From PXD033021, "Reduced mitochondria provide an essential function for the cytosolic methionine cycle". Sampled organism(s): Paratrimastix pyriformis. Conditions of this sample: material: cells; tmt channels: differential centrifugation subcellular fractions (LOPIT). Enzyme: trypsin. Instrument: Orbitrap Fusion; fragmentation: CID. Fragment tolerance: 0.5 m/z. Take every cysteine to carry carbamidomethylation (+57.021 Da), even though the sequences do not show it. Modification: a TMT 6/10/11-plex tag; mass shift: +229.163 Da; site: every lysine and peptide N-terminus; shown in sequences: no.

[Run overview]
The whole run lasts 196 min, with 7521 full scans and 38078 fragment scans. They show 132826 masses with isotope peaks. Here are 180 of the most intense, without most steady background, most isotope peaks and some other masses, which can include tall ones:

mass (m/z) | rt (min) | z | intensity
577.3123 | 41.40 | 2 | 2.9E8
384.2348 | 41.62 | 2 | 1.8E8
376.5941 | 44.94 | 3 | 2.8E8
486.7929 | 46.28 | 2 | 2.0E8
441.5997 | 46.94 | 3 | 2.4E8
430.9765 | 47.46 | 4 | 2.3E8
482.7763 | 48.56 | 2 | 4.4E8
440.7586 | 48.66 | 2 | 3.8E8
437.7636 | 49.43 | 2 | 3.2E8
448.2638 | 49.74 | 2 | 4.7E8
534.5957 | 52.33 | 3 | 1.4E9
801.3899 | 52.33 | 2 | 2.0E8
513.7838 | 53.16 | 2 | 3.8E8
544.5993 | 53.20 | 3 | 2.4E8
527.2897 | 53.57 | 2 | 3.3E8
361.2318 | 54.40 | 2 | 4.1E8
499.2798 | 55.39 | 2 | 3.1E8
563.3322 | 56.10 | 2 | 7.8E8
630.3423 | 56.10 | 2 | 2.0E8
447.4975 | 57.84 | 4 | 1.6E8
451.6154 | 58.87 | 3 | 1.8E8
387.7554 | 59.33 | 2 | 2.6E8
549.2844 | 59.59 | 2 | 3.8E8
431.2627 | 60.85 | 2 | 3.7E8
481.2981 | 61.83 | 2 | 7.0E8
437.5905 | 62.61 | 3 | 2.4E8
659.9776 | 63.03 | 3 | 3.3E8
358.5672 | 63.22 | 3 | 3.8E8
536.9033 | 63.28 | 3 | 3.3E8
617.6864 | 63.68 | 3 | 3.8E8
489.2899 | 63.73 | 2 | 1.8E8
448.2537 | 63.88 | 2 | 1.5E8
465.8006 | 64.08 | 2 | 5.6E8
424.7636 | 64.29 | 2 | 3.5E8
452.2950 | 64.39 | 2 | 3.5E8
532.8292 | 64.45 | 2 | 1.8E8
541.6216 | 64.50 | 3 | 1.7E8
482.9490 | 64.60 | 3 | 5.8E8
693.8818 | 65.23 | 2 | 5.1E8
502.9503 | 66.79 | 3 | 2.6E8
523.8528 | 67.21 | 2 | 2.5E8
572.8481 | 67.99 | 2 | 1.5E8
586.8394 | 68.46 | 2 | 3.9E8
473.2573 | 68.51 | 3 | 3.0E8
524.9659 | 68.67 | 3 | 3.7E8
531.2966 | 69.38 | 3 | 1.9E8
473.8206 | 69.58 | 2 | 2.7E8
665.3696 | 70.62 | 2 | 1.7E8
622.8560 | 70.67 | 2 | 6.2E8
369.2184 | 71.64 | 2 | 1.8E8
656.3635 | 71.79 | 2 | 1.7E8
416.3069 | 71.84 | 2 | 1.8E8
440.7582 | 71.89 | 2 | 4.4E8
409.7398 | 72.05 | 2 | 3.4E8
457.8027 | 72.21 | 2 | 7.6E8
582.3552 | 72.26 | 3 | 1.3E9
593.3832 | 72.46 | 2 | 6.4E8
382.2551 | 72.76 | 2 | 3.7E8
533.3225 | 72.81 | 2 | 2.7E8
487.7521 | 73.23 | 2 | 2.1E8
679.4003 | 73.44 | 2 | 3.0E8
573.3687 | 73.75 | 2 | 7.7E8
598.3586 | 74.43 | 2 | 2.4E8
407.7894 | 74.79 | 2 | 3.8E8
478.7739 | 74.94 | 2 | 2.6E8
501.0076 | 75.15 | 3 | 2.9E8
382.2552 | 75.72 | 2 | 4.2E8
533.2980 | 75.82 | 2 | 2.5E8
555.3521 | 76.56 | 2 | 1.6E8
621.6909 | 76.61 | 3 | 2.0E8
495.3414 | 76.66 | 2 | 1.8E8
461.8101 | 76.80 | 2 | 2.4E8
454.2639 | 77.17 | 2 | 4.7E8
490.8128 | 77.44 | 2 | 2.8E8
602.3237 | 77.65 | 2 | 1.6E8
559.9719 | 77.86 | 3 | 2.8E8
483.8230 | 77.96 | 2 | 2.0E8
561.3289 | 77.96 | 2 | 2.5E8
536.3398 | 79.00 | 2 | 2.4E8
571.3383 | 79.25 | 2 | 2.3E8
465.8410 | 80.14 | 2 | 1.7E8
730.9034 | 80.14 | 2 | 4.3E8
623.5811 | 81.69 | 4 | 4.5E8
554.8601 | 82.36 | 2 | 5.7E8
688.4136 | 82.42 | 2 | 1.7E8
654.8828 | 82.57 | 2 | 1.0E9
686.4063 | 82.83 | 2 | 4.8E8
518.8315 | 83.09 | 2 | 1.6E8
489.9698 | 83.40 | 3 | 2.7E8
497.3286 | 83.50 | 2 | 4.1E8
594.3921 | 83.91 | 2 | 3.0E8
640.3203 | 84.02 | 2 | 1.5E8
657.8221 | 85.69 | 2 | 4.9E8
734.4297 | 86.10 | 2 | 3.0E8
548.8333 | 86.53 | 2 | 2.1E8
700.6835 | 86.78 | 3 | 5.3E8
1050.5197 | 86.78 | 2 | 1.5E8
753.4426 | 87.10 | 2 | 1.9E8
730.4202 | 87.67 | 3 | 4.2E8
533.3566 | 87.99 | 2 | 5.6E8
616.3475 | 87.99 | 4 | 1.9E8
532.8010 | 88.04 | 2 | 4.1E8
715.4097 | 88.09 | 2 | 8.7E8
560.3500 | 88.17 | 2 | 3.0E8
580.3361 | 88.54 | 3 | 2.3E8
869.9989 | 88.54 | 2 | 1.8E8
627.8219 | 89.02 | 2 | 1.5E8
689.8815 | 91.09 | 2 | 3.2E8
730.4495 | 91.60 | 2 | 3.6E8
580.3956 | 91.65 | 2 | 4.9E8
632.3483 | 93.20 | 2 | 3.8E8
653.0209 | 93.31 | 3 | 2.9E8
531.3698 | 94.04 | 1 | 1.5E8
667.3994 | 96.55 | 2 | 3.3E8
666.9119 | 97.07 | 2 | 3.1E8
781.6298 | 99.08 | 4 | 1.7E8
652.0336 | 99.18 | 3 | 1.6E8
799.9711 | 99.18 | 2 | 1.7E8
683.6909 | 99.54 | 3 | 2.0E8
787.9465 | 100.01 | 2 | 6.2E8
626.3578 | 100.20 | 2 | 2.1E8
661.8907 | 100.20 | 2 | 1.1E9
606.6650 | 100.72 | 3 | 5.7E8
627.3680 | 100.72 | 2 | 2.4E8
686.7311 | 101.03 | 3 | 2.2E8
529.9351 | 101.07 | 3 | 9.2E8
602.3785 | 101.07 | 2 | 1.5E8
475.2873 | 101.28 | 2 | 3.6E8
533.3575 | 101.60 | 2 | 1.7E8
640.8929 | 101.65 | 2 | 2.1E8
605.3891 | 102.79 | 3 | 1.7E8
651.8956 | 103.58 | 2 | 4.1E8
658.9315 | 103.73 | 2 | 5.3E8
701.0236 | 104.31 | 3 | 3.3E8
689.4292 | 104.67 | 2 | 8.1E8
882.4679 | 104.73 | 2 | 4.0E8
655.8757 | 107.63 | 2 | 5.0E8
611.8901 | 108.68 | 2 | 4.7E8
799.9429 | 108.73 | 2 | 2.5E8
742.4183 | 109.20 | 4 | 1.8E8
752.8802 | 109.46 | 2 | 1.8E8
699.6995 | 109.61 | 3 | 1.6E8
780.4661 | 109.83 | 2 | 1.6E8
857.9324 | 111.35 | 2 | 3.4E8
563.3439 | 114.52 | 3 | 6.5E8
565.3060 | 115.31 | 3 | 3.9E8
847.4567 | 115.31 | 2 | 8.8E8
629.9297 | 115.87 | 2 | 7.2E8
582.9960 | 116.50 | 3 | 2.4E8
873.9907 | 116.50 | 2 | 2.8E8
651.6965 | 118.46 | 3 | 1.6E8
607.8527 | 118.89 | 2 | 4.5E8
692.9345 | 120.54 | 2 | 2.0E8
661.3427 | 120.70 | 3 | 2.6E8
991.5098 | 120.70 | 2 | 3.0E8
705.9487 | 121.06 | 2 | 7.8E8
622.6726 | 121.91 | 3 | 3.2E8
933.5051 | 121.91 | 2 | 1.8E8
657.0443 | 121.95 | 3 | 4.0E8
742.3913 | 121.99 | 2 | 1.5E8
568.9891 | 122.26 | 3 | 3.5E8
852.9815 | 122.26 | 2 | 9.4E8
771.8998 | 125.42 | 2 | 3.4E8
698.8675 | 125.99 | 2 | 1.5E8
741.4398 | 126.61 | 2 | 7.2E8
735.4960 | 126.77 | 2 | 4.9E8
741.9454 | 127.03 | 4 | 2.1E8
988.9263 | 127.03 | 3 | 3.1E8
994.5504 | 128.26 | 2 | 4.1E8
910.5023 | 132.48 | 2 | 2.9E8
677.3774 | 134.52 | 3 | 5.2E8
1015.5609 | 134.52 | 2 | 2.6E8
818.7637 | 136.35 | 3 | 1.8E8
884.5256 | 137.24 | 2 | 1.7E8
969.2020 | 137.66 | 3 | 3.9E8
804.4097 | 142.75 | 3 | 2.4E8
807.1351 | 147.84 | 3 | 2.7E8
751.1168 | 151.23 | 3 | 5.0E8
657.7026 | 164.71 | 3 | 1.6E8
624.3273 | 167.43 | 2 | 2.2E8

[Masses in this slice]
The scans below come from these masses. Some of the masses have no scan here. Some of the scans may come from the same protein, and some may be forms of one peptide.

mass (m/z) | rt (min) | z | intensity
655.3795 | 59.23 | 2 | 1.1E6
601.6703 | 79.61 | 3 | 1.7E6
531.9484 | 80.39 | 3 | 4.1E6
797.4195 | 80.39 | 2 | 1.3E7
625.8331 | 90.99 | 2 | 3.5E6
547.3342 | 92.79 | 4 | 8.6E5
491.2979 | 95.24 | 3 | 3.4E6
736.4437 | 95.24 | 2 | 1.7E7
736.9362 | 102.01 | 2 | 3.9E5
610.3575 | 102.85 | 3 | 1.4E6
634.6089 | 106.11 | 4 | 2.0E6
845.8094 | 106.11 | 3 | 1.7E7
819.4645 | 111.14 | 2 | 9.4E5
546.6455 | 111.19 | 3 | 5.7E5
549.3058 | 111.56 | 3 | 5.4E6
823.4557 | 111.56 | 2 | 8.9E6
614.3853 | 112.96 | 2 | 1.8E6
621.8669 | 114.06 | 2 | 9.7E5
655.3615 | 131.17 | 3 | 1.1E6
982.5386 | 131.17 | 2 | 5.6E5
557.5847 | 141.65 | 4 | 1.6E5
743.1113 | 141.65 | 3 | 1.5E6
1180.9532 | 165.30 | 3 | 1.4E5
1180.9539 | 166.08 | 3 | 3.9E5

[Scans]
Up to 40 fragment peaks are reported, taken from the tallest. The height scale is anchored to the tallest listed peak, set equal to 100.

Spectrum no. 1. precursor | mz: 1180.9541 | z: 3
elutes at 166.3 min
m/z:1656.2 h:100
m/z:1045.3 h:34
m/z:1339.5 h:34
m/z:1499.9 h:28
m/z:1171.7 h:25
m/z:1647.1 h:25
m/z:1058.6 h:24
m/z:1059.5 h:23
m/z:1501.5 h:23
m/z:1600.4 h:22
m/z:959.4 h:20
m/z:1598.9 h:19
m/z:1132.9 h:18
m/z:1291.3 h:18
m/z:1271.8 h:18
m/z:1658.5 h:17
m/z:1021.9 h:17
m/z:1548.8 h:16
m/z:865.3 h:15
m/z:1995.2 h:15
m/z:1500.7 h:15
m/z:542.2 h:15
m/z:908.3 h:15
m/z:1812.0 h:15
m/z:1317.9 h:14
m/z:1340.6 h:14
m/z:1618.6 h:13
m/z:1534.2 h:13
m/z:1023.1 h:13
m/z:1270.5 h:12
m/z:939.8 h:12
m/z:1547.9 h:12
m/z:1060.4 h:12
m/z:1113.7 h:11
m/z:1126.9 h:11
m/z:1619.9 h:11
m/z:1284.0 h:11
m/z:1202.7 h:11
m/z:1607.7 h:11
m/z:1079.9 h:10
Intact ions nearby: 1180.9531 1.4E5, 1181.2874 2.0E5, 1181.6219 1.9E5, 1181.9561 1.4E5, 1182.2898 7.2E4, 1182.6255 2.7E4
Annotated peaks:
865.3 y7
1547.9 y11
939.8 y14^2 +FLA
1021.9 y15^2 +Y
542.2 b3 +LAQ
959.4 b6 +CQE
1058.6 b7 +V
1171.7 b8 +L
1270.5 b9 +V
1499.9 b11 +ND
1500.7 b11 iso1
Top hit: LAQCQEVLVNDYFLAPLKDEFLEN(deam)GR
Estimated confidence: moderate, 75%
Protein: Eukaryotic translation initiation factor 3 subunit E (PAPYR_4895, A0ABQ8UM88), if the peptide is right

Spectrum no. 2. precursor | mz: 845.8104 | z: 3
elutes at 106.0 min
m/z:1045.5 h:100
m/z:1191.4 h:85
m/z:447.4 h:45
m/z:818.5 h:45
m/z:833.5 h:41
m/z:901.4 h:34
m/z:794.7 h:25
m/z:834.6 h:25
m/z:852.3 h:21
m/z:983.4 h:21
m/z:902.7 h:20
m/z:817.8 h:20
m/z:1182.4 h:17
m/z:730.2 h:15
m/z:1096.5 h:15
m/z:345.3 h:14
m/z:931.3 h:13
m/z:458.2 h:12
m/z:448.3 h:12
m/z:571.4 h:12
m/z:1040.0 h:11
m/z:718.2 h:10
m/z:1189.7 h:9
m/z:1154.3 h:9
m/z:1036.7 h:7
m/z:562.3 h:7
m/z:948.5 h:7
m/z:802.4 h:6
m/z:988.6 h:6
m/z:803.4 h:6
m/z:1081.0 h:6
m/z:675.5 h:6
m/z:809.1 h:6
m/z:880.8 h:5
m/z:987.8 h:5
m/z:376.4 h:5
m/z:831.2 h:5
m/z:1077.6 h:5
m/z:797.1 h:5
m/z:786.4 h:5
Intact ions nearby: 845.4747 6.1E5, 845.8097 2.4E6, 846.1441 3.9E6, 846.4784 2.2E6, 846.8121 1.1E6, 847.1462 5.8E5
Annotated peaks:
376.4 y1 +K
447.4 y2 +A
562.3 y3 +D
675.5 y4 +L
833.5 y6 +GT
948.5 y7 +D
1077.6 y8 +E
718.2 y9^2 +K
817.8 y11^2 +SL
983.4 y14^2 +SQD
1040.0 y15^2 +L
1096.5 y16^2 +L
345.3 b1 +D
458.2 b2 +L
571.4 b3 +L
786.4 b5 +SQ
901.4 b6 +D
988.6 b7 +S
730.2 b9^2 +LK
794.7 b10^2 +E
852.3 b11^2 +D
931.3 b13^2 +GT
987.8 b14^2 +L
1045.5 b15^2 +D
809.1 y11-H2O^2
448.3 y2 iso1
834.6 y6 iso1
Top hit: DLLSQDSLKEDGTLDAK
Estimated confidence: very strong, 99%
Protein: Eukaryotic translation initiation factor 3 subunit E (PAPYR_4895, A0ABQ8UM88)

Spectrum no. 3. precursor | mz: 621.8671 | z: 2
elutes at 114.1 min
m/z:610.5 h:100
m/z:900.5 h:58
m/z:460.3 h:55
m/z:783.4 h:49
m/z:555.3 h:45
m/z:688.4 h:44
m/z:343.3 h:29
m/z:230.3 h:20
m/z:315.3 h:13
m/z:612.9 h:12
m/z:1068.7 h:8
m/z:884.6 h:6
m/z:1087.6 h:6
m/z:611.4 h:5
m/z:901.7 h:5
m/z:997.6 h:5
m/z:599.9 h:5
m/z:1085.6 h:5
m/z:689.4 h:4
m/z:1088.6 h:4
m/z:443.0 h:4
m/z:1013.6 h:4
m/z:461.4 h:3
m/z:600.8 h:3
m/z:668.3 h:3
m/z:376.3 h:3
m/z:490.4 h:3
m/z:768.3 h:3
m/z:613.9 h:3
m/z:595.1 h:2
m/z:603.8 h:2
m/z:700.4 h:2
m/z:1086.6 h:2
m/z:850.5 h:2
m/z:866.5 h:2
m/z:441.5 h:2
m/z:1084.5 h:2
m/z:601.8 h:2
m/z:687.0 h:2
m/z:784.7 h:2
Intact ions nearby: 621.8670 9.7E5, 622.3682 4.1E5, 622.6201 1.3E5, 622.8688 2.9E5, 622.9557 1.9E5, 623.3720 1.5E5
Annotated peaks:
460.3 y4
688.4 y6 +LD
900.5 y8 +PD
343.3 b1 +L
555.3 b3 +PD
668.3 b4 +L
783.4 b5 +D
997.6 b7 +TL
1068.7 b8 +A
866.5 b6-H2O
315.3 a1
612.9 precursor-H2O^2
461.4 y4 iso1
689.4 y6 iso1
901.7 y8 iso1
Top hit: LPDLDTLAR
Estimated confidence: very strong, 99%
Protein: Transcription initiation factor TFIID component TAF4 C-terminal domain-containing protein (PAPYR_1058, A0ABQ8UVJ0)

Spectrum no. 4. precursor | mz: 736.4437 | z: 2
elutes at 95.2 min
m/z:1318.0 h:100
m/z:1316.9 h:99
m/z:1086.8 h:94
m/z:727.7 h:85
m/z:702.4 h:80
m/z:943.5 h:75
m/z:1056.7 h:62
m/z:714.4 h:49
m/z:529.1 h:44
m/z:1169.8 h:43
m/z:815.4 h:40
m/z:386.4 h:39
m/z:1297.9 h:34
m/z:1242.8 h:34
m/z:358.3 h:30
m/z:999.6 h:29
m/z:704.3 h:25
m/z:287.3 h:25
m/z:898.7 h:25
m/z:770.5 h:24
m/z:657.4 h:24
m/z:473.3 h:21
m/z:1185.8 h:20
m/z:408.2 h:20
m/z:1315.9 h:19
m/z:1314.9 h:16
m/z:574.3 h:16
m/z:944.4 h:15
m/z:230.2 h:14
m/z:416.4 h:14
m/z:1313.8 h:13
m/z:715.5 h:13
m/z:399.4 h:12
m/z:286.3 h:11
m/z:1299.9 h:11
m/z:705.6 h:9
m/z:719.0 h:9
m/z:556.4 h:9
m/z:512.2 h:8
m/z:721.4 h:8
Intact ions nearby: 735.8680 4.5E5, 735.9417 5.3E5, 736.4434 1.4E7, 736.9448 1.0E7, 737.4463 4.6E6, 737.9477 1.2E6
Annotated peaks:
416.4 y3 +LQR
657.4 y5 +QL
770.5 y6 +L
898.7 y7 +Q
999.6 y8 +T
1086.8 y9 +S
1185.8 y10 +V
287.3 b1 +G
386.4 b2 +V
473.3 b3 +S
574.3 b4 +T
702.4 b5 +Q
815.4 b6 +L
943.5 b7 +Q
1056.7 b8 +L
1169.8 b9 +L
1297.9 b10 +Q
286.3 y2-NH3
399.4 y3-NH3
512.2 y4-NH3
556.4 b4-H2O
358.3 a2
727.7 precursor-H2O^2
944.4 b7 iso1
Top hit: GVSTQLQLLQR
Estimated confidence: very strong, 99%
Protein: Eukaryotic translation initiation factor 3 subunit E (PAPYR_4895, A0ABQ8UM88)

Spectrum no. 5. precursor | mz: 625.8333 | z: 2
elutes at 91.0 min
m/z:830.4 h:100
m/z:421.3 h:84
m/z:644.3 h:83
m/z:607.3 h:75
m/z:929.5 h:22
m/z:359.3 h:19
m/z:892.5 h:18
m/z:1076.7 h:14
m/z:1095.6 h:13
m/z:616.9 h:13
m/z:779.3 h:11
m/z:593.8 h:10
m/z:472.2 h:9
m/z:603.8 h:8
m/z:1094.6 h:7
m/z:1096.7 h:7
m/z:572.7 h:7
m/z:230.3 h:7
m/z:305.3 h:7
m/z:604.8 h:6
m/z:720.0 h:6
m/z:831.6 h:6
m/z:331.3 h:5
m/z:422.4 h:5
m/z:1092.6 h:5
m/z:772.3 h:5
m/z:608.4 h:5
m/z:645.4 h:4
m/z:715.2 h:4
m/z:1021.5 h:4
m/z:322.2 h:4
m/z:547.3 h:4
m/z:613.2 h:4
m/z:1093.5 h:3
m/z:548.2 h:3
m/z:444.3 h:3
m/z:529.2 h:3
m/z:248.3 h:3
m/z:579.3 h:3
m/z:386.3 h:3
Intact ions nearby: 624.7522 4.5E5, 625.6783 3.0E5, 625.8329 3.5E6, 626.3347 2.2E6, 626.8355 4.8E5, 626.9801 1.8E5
Annotated peaks:
322.2 y2 +FR
421.3 y3 +V
607.3 y5 +AD
779.3 y7 +GD
892.5 y8 +I
359.3 b1 +E
472.2 b2 +I
529.2 b3 +G
644.3 b4 +D
830.4 b6 +AD
929.5 b7 +V
1076.7 b8 +F
331.3 a1
444.3 a2
616.9 precursor-H2O^2
422.4 y3 iso1
608.4 y5 iso1
645.4 b4 iso1
831.6 b6 iso1
Top hit: EIGDADVFR
Estimated confidence: very strong, 99%
Protein: Eukaryotic translation initiation factor 3 subunit E (PAPYR_4895, A0ABQ8UM88)

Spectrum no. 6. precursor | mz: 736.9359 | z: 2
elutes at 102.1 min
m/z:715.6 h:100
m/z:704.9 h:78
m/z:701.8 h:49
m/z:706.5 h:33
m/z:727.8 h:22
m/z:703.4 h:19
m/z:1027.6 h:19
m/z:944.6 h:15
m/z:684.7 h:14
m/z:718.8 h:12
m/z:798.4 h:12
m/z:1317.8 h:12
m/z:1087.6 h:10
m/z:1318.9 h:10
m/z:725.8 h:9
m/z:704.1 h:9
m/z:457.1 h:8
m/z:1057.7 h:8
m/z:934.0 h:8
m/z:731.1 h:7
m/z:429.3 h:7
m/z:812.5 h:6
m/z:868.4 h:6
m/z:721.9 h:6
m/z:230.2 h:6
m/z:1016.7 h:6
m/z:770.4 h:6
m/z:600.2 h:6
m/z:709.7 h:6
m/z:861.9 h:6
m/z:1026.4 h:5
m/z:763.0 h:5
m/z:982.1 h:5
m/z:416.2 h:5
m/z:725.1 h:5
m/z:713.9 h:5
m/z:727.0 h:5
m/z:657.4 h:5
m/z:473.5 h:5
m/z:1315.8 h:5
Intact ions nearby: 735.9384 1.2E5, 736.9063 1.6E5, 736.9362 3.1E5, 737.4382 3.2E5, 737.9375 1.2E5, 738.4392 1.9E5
Relative to scan 4, the neutral mass is about 0.98 Da heavier. Shared peaks include that scan's b3, y3, y5 and y6.
Annotated peaks:
416.2 y3 +LQR
657.4 y5 +QL
770.4 y6 +L
1087.6 y9 +STQ(deam)
473.5 b3 +GVS
703.4 b5 +TQ(deam)
944.6 b7 +LQ
1057.7 b8 +L
798.4 b6-H2O
727.8 precursor-H2O^2
Top hit: GVSTQ(deam)LQLLQR
Estimated confidence: strong, 85%
Protein: Eukaryotic translation initiation factor 3 subunit E (PAPYR_4895, A0ABQ8UM88)

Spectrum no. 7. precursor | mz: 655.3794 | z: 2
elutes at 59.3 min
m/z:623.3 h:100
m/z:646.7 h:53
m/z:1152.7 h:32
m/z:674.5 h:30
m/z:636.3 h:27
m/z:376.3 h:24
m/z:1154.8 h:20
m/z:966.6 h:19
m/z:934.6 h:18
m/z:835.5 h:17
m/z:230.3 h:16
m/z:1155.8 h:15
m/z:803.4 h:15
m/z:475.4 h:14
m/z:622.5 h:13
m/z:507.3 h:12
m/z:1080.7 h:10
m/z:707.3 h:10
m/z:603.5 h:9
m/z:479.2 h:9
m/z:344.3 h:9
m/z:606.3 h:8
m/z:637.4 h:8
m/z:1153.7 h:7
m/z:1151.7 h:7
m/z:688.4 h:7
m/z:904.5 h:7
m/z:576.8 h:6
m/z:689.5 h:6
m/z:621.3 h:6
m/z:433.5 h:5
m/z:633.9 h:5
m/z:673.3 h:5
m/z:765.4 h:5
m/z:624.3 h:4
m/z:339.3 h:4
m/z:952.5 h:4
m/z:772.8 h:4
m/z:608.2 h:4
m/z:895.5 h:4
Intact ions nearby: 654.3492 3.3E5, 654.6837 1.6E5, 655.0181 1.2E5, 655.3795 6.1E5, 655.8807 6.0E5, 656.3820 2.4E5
Annotated peaks:
376.3 y1 +K
475.4 y2 +V
674.5 y4 +QA
803.4 y5 +E
966.6 y6 +Y
344.3 b1 +N
507.3 b2 +Y
636.3 b3 +E
835.5 b5 +QA
934.6 b6 +V
479.2 a2
646.7 precursor-H2O^2
637.4 b3 iso1
Top hit: NYEQAVK
Estimated confidence: moderate, 75%
Protein: Peptidase c14 caspase catalytic subunit p20 (PAPYR_9199, A0ABQ8U8X9), if the peptide is right

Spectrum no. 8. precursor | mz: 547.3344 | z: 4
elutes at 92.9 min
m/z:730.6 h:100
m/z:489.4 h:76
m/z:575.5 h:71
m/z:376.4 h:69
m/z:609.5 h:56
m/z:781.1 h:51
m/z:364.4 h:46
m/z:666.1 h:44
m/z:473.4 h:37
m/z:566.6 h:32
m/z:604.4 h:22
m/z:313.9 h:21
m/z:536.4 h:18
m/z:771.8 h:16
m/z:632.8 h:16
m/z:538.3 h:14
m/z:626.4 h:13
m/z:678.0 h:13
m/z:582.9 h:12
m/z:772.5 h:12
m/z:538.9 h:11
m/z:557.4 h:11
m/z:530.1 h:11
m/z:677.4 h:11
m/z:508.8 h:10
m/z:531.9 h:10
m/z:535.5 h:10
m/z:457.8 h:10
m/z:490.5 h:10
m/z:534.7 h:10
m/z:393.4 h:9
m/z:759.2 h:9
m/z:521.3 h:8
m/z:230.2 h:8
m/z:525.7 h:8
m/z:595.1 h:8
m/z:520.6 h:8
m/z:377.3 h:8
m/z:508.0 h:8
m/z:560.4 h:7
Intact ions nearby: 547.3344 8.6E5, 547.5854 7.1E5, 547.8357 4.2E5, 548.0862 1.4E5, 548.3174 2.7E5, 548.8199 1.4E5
Annotated peaks:
376.4 y1 +K
489.4 y2 +L
626.4 y3 +H
313.9 y3^2
364.4 y4^2 +T
393.4 b3^2 +KVV
457.8 b4^2 +E
609.5 b7^2 +TAM
666.1 b8^2 +L
730.6 b9^2 +E
781.1 b10^2 +T
566.6 b11^3 +H
377.3 y1 iso1
490.5 y2 iso1
Top hit: KVVETAMLETHLK
Estimated confidence: very strong, 99%
Protein: Eukaryotic translation initiation factor 3 subunit E (PAPYR_4895, A0ABQ8UM88)

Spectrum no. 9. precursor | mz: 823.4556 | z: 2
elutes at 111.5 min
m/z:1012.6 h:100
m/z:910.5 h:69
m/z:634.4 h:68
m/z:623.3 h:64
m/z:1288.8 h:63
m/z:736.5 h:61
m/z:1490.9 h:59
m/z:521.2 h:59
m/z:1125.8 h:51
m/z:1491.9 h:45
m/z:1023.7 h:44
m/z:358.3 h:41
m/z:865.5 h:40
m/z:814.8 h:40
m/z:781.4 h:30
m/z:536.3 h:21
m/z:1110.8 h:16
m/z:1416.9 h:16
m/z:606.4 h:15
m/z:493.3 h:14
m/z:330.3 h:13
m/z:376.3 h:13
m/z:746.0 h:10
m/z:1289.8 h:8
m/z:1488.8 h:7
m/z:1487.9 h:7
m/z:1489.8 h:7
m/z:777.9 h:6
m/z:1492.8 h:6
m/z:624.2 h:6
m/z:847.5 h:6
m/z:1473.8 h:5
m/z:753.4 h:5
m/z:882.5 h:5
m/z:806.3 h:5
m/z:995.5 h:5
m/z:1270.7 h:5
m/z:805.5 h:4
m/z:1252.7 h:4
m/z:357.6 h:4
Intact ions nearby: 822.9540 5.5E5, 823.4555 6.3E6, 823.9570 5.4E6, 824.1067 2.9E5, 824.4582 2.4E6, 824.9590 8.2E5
Annotated peaks:
376.3 y1 +K
536.3 y2 +C
623.3 y3 +S
736.5 y4 +I
865.5 y5 +E
1012.6 y6 +F
1125.8 y7 +I
1288.8 y8 +Y
358.3 b1 +Q
521.2 b2 +Y
634.4 b3 +I
781.4 b4 +F
910.5 b5 +E
1023.7 b6 +I
1110.8 b7 +S
847.5 y5-H2O
1252.7 b8-H2O
330.3 a1
493.3 a2
606.4 a3
753.4 a4
882.5 a5
814.8 precursor-H2O^2
624.2 y3 iso1
1289.8 y8 iso1
Top hit: QYIFEISCK
Estimated confidence: very strong, 99%
Protein: Eukaryotic translation initiation factor 3 subunit E (PAPYR_4895, A0ABQ8UM88)

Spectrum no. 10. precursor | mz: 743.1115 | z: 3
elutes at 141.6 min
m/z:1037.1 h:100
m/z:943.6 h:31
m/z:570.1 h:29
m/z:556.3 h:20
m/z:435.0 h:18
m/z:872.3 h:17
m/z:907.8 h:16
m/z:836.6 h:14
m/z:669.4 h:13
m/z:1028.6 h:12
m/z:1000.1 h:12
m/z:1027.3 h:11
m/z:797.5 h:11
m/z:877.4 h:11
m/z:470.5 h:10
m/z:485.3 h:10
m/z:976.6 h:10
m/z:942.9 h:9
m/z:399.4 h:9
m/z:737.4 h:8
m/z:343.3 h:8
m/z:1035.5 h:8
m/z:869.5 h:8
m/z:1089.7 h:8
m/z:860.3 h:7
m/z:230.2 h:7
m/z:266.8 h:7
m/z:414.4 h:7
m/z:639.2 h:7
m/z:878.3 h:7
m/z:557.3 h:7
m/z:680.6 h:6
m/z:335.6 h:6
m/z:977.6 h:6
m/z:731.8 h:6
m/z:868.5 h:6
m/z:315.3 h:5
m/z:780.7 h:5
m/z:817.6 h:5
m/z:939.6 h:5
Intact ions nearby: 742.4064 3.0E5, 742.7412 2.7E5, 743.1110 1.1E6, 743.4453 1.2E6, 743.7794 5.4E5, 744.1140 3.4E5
Annotated peaks:
266.8 y2^2 +KR
877.4 y5 +SEE
976.6 y6 +V
1089.7 y7 +L
680.6 y10^2 +AQA
836.6 y13^2 +LQA
872.3 y14^2 +A
907.8 y15^2 +A
942.9 y16^2 +A
343.3 b1 +L
414.4 b2 +A
485.3 b3 +A
556.3 b4 +A
669.4 b5 +L
797.5 b6 +Q
399.4 b6^2
868.5 b7 +A
435.0 b7^2
939.6 b8 +A
470.5 b8^2
570.1 b10^2 +QA
1027.3 b16^2
315.3 a1
737.4 precursor-H2O^3
557.3 b4 iso1
878.3 y5 iso1
977.6 y6 iso1
Top hit: LAAALQAAQALVSEEKR
Estimated confidence: very strong, 99%
Protein: Eukaryotic translation initiation factor 3 subunit E (PAPYR_4895, A0ABQ8UM88)

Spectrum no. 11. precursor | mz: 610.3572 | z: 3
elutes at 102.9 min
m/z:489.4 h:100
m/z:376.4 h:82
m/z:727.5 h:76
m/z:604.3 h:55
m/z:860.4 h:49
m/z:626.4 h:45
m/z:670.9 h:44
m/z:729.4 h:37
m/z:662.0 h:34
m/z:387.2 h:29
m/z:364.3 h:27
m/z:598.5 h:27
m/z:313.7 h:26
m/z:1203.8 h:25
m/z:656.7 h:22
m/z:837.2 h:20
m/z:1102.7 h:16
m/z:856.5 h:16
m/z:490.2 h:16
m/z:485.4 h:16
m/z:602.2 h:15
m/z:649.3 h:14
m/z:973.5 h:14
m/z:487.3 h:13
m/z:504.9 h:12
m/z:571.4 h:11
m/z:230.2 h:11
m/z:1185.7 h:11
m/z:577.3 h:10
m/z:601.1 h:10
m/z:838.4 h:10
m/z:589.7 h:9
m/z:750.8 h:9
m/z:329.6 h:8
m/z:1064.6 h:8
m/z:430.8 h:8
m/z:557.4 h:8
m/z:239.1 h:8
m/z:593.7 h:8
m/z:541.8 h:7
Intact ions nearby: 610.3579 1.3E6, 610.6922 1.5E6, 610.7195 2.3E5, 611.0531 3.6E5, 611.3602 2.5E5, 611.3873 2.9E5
Compared with scan 8, the neutral mass is about 357.26 Da lighter. Shared peaks include scan 8's y1, y2, y3, y3^2 and y4^2. Shifted by that mass, divided by the ion's charge: that scan's b7^2 to 430.8 (b6^2 here), b8^2 to 487.3 (b7^2 here), b10^2 to 602.2 (b9^2 here).
Annotated peaks:
376.4 y1 +K
489.4 y2 +L
626.4 y3 +H
313.7 y3^2
364.3 y4^2 +T
856.5 y5 +E
485.4 y6^2 +L
750.8 y11^2
557.4 b3 +VVE
729.4 b5 +TA
860.4 b6 +M
430.8 b6^2
973.5 b7 +L
487.3 b7^2
1102.7 b8 +E
602.2 b9^2 +T
670.9 b10^2 +H
541.8 y7-H2O^2
577.3 y8-H2O^2
662.0 b10-H2O^2
727.5 y4 or b11^2
604.3 precursor-H2O^3
490.2 y2 iso1
Top hit: VVETAMLETHLK
Estimated confidence: very strong, 99%
Protein: Eukaryotic translation initiation factor 3 subunit E (PAPYR_4895, A0ABQ8UM88)

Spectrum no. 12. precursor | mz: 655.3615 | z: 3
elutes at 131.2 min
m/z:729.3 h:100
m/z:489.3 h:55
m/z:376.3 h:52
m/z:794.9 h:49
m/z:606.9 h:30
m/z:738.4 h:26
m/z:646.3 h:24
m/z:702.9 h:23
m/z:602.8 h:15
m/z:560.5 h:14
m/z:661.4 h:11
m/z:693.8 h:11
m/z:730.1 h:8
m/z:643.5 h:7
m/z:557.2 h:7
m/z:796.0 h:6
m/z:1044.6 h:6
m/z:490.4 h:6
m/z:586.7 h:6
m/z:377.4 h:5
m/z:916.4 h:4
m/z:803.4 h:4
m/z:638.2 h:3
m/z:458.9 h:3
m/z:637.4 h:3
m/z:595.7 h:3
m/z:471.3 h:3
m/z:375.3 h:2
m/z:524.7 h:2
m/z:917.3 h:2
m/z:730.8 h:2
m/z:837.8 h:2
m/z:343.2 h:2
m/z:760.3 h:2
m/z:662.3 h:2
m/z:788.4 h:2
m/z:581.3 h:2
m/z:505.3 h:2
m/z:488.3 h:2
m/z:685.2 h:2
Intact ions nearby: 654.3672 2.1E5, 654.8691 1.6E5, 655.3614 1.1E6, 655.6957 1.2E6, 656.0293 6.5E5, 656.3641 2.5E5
Annotated peaks:
376.3 y1 +K
489.3 y2 +L
560.5 y3 +A
661.4 y4 +T
803.4 b5
916.4 b6 +L
458.9 b6^2
1044.6 b7 +Q
602.8 b8^2 +C
702.9 b10^2 +VT
738.4 b11^2 +A
794.9 b12^2 +L
471.3 y2-H2O
693.8 b10-H2O^2
729.3 b11-H2O^2
377.4 y1 iso1
490.4 y2 iso1
662.3 y4 iso1
917.3 b6 iso1
Top hit: NWDSALQCVTALK
Estimated confidence: very strong, 99%
Protein: Eukaryotic translation initiation factor 3 subunit E (PAPYR_4895, A0ABQ8UM88)

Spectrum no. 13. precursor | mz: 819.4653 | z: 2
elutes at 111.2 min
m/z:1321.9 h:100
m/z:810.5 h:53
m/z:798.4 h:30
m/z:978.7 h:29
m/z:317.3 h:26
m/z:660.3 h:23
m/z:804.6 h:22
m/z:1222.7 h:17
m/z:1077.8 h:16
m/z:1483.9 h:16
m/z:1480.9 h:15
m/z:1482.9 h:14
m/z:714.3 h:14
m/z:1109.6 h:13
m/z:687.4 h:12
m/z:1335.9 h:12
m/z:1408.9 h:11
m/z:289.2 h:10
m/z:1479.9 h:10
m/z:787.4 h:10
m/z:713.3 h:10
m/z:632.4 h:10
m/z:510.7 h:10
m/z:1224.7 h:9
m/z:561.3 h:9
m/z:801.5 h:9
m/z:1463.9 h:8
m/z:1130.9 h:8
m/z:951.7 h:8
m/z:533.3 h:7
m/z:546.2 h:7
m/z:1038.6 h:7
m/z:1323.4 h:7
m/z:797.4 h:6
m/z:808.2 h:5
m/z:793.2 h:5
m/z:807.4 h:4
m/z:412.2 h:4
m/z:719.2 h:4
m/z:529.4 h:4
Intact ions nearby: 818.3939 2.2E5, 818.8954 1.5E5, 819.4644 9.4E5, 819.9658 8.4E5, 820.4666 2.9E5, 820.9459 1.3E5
Annotated peaks:
529.4 y4
687.4 y6 +SA
978.7 y8 +YQ
1077.8 y9 +V
1224.7 y10 +F
1321.9 y11 +P
317.3 b1 +S
561.3 b3 +PF
660.3 b4 +V
951.7 b6 +YQ
1038.6 b7 +S
1109.6 b8 +A
1222.7 b9 +L
1335.9 b10 +L
1463.9 b11 +Q
797.4 y7-H2O
798.4 y7-NH3
289.2 a1
533.3 a3
632.4 a4
810.5 precursor-H2O^2
Top hit: SPFVYQSALLQR
Estimated confidence: very strong, 99%
Protein: RING-type domain-containing protein (PAPYR_4544, A0ABQ8UJU8)

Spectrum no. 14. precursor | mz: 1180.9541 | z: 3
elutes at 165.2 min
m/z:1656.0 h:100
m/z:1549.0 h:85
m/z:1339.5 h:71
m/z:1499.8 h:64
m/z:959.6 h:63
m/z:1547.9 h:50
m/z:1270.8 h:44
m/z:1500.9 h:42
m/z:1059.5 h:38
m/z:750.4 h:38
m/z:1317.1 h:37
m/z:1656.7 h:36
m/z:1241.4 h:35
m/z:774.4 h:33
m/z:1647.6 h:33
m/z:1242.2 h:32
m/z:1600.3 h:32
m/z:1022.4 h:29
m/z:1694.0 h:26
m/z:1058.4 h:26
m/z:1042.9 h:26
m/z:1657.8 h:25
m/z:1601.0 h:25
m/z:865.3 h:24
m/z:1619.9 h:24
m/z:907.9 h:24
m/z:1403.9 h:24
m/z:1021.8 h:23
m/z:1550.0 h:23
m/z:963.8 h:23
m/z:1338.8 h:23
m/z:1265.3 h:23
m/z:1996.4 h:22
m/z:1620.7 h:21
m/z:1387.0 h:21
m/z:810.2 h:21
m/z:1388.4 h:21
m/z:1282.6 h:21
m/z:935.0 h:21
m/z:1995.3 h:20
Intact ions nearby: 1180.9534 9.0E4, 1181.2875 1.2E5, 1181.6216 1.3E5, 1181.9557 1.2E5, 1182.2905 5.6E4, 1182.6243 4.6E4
Annotated peaks:
865.3 y7
1547.9 y11
774.4 y11^2
810.2 y12^2 +A
1021.8 y15^2 +YFL
959.6 b6
1058.4 b7 +V
1270.8 b9 +LV
1499.8 b11 +ND
1338.8 b19^2
1601.0 y12-H2O
1500.9 b11 iso1
Top hit: LAQCQEVLVNDYFLAPLKDEFLEN(deam)GR
Estimated confidence: moderate, 70%
Protein: Eukaryotic translation initiation factor 3 subunit E (PAPYR_4895, A0ABQ8UM88), if the peptide is right

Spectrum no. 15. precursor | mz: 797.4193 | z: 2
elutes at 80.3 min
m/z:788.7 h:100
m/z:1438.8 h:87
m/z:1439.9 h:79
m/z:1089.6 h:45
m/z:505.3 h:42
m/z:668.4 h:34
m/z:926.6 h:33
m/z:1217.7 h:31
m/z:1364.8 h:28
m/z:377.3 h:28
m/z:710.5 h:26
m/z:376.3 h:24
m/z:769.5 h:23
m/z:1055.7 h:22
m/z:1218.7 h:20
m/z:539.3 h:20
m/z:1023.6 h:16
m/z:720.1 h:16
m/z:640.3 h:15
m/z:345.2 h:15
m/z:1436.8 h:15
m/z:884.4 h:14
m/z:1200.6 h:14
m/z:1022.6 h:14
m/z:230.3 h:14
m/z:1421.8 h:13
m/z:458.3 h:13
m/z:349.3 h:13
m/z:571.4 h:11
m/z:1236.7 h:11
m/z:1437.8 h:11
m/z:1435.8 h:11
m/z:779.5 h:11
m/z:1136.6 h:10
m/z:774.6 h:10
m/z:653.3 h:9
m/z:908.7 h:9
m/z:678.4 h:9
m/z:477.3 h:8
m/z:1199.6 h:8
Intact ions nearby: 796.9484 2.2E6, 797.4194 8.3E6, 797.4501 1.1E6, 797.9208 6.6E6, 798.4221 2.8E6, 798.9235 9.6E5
Annotated peaks:
376.3 y1 +K
539.3 y2 +Y
653.3 y3 +N
710.5 y4 +G
926.6 y6 +ES
1089.6 y7 +Y
1217.7 y8 +Q
377.3 b1 +F
505.3 b2 +Q
668.4 b3 +Y
884.4 b5 +ES
1055.7 b7 +GN
1218.7 b8 +Y
1199.6 y8-H2O
349.3 a1
477.3 a2
640.3 a3
779.5 b4-H2O or y5-H2O
1200.6 b8-H2O or y8-NH3
788.7 precursor-H2O^2
Top hit: FQYESGNYK
Estimated confidence: very strong, 99%
Protein: Eukaryotic translation initiation factor 3 subunit E (PAPYR_4895, A0ABQ8UM88)

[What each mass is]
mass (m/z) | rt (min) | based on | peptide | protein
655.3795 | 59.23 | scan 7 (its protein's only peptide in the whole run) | NYEQAVK (uncertain) | Peptidase c14 caspase catalytic subunit p20 (A0ABQ8U8X9), if the peptide is right (rests on one peptide)
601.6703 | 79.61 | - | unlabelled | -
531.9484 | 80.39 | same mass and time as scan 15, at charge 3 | FQYESGNYK | Eukaryotic translation initiation factor 3 subunit E (A0ABQ8UM88)
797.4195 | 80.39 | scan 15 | FQYESGNYK | Eukaryotic translation initiation factor 3 subunit E (A0ABQ8UM88)
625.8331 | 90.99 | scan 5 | EIGDADVFR | Eukaryotic translation initiation factor 3 subunit E (A0ABQ8UM88)
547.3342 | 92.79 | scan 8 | KVVETAMLETHLK | Eukaryotic translation initiation factor 3 subunit E (A0ABQ8UM88)
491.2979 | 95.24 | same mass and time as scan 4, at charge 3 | GVSTQLQLLQR | Eukaryotic translation initiation factor 3 subunit E (A0ABQ8UM88)
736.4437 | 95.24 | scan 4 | GVSTQLQLLQR | Eukaryotic translation initiation factor 3 subunit E (A0ABQ8UM88)
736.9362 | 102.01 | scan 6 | GVSTQ(deam)LQLLQR | Eukaryotic translation initiation factor 3 subunit E (A0ABQ8UM88)
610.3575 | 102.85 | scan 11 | VVETAMLETHLK | Eukaryotic translation initiation factor 3 subunit E (A0ABQ8UM88)
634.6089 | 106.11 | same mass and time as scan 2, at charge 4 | DLLSQDSLKEDGTLDAK | Eukaryotic translation initiation factor 3 subunit E (A0ABQ8UM88)
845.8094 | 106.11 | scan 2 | DLLSQDSLKEDGTLDAK | Eukaryotic translation initiation factor 3 subunit E (A0ABQ8UM88)
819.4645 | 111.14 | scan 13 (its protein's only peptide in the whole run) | SPFVYQSALLQR | RING-type domain-containing protein (A0ABQ8UJU8) (rests on one peptide)
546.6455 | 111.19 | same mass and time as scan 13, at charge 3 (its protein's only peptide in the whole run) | SPFVYQSALLQR | RING-type domain-containing protein (A0ABQ8UJU8) (rests on one peptide)
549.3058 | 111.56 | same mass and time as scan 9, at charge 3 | QYIFEISCK | Eukaryotic translation initiation factor 3 subunit E (A0ABQ8UM88)
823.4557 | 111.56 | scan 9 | QYIFEISCK | Eukaryotic translation initiation factor 3 subunit E (A0ABQ8UM88)
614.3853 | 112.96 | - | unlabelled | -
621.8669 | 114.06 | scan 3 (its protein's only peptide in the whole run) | LPDLDTLAR | Transcription initiation factor TFIID component TAF4 C-terminal domain-containing protein (A0ABQ8UVJ0) (rests on one peptide)
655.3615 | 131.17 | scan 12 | NWDSALQCVTALK | Eukaryotic translation initiation factor 3 subunit E (A0ABQ8UM88)
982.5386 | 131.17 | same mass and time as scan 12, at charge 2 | NWDSALQCVTALK | Eukaryotic translation initiation factor 3 subunit E (A0ABQ8UM88)
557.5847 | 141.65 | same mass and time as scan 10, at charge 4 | LAAALQAAQALVSEEKR | Eukaryotic translation initiation factor 3 subunit E (A0ABQ8UM88)
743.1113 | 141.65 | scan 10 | LAAALQAAQALVSEEKR | Eukaryotic translation initiation factor 3 subunit E (A0ABQ8UM88)
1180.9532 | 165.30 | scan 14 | LAQCQEVLVNDYFLAPLKDEFLEN(deam)GR (uncertain) | Eukaryotic translation initiation factor 3 subunit E (A0ABQ8UM88), if the peptide is right
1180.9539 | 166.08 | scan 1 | LAQCQEVLVNDYFLAPLKDEFLEN(deam)GR (uncertain) | Eukaryotic translation initiation factor 3 subunit E (A0ABQ8UM88), if the peptide is right

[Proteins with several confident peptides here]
- Scans 2, 4, 5, 6, 8, 9, 10, 11, 12 and 15: 9 peptides of Eukaryotic translation initiation factor 3 subunit E (PAPYR_4895, A0ABQ8UM88). These scans cover residues 94-110, 133-141, 179-195, 211-223, 231-241, 369-377, 753-765 and 1121-1129 of its 1235 residues. Scans 1 and 14 may belong here too.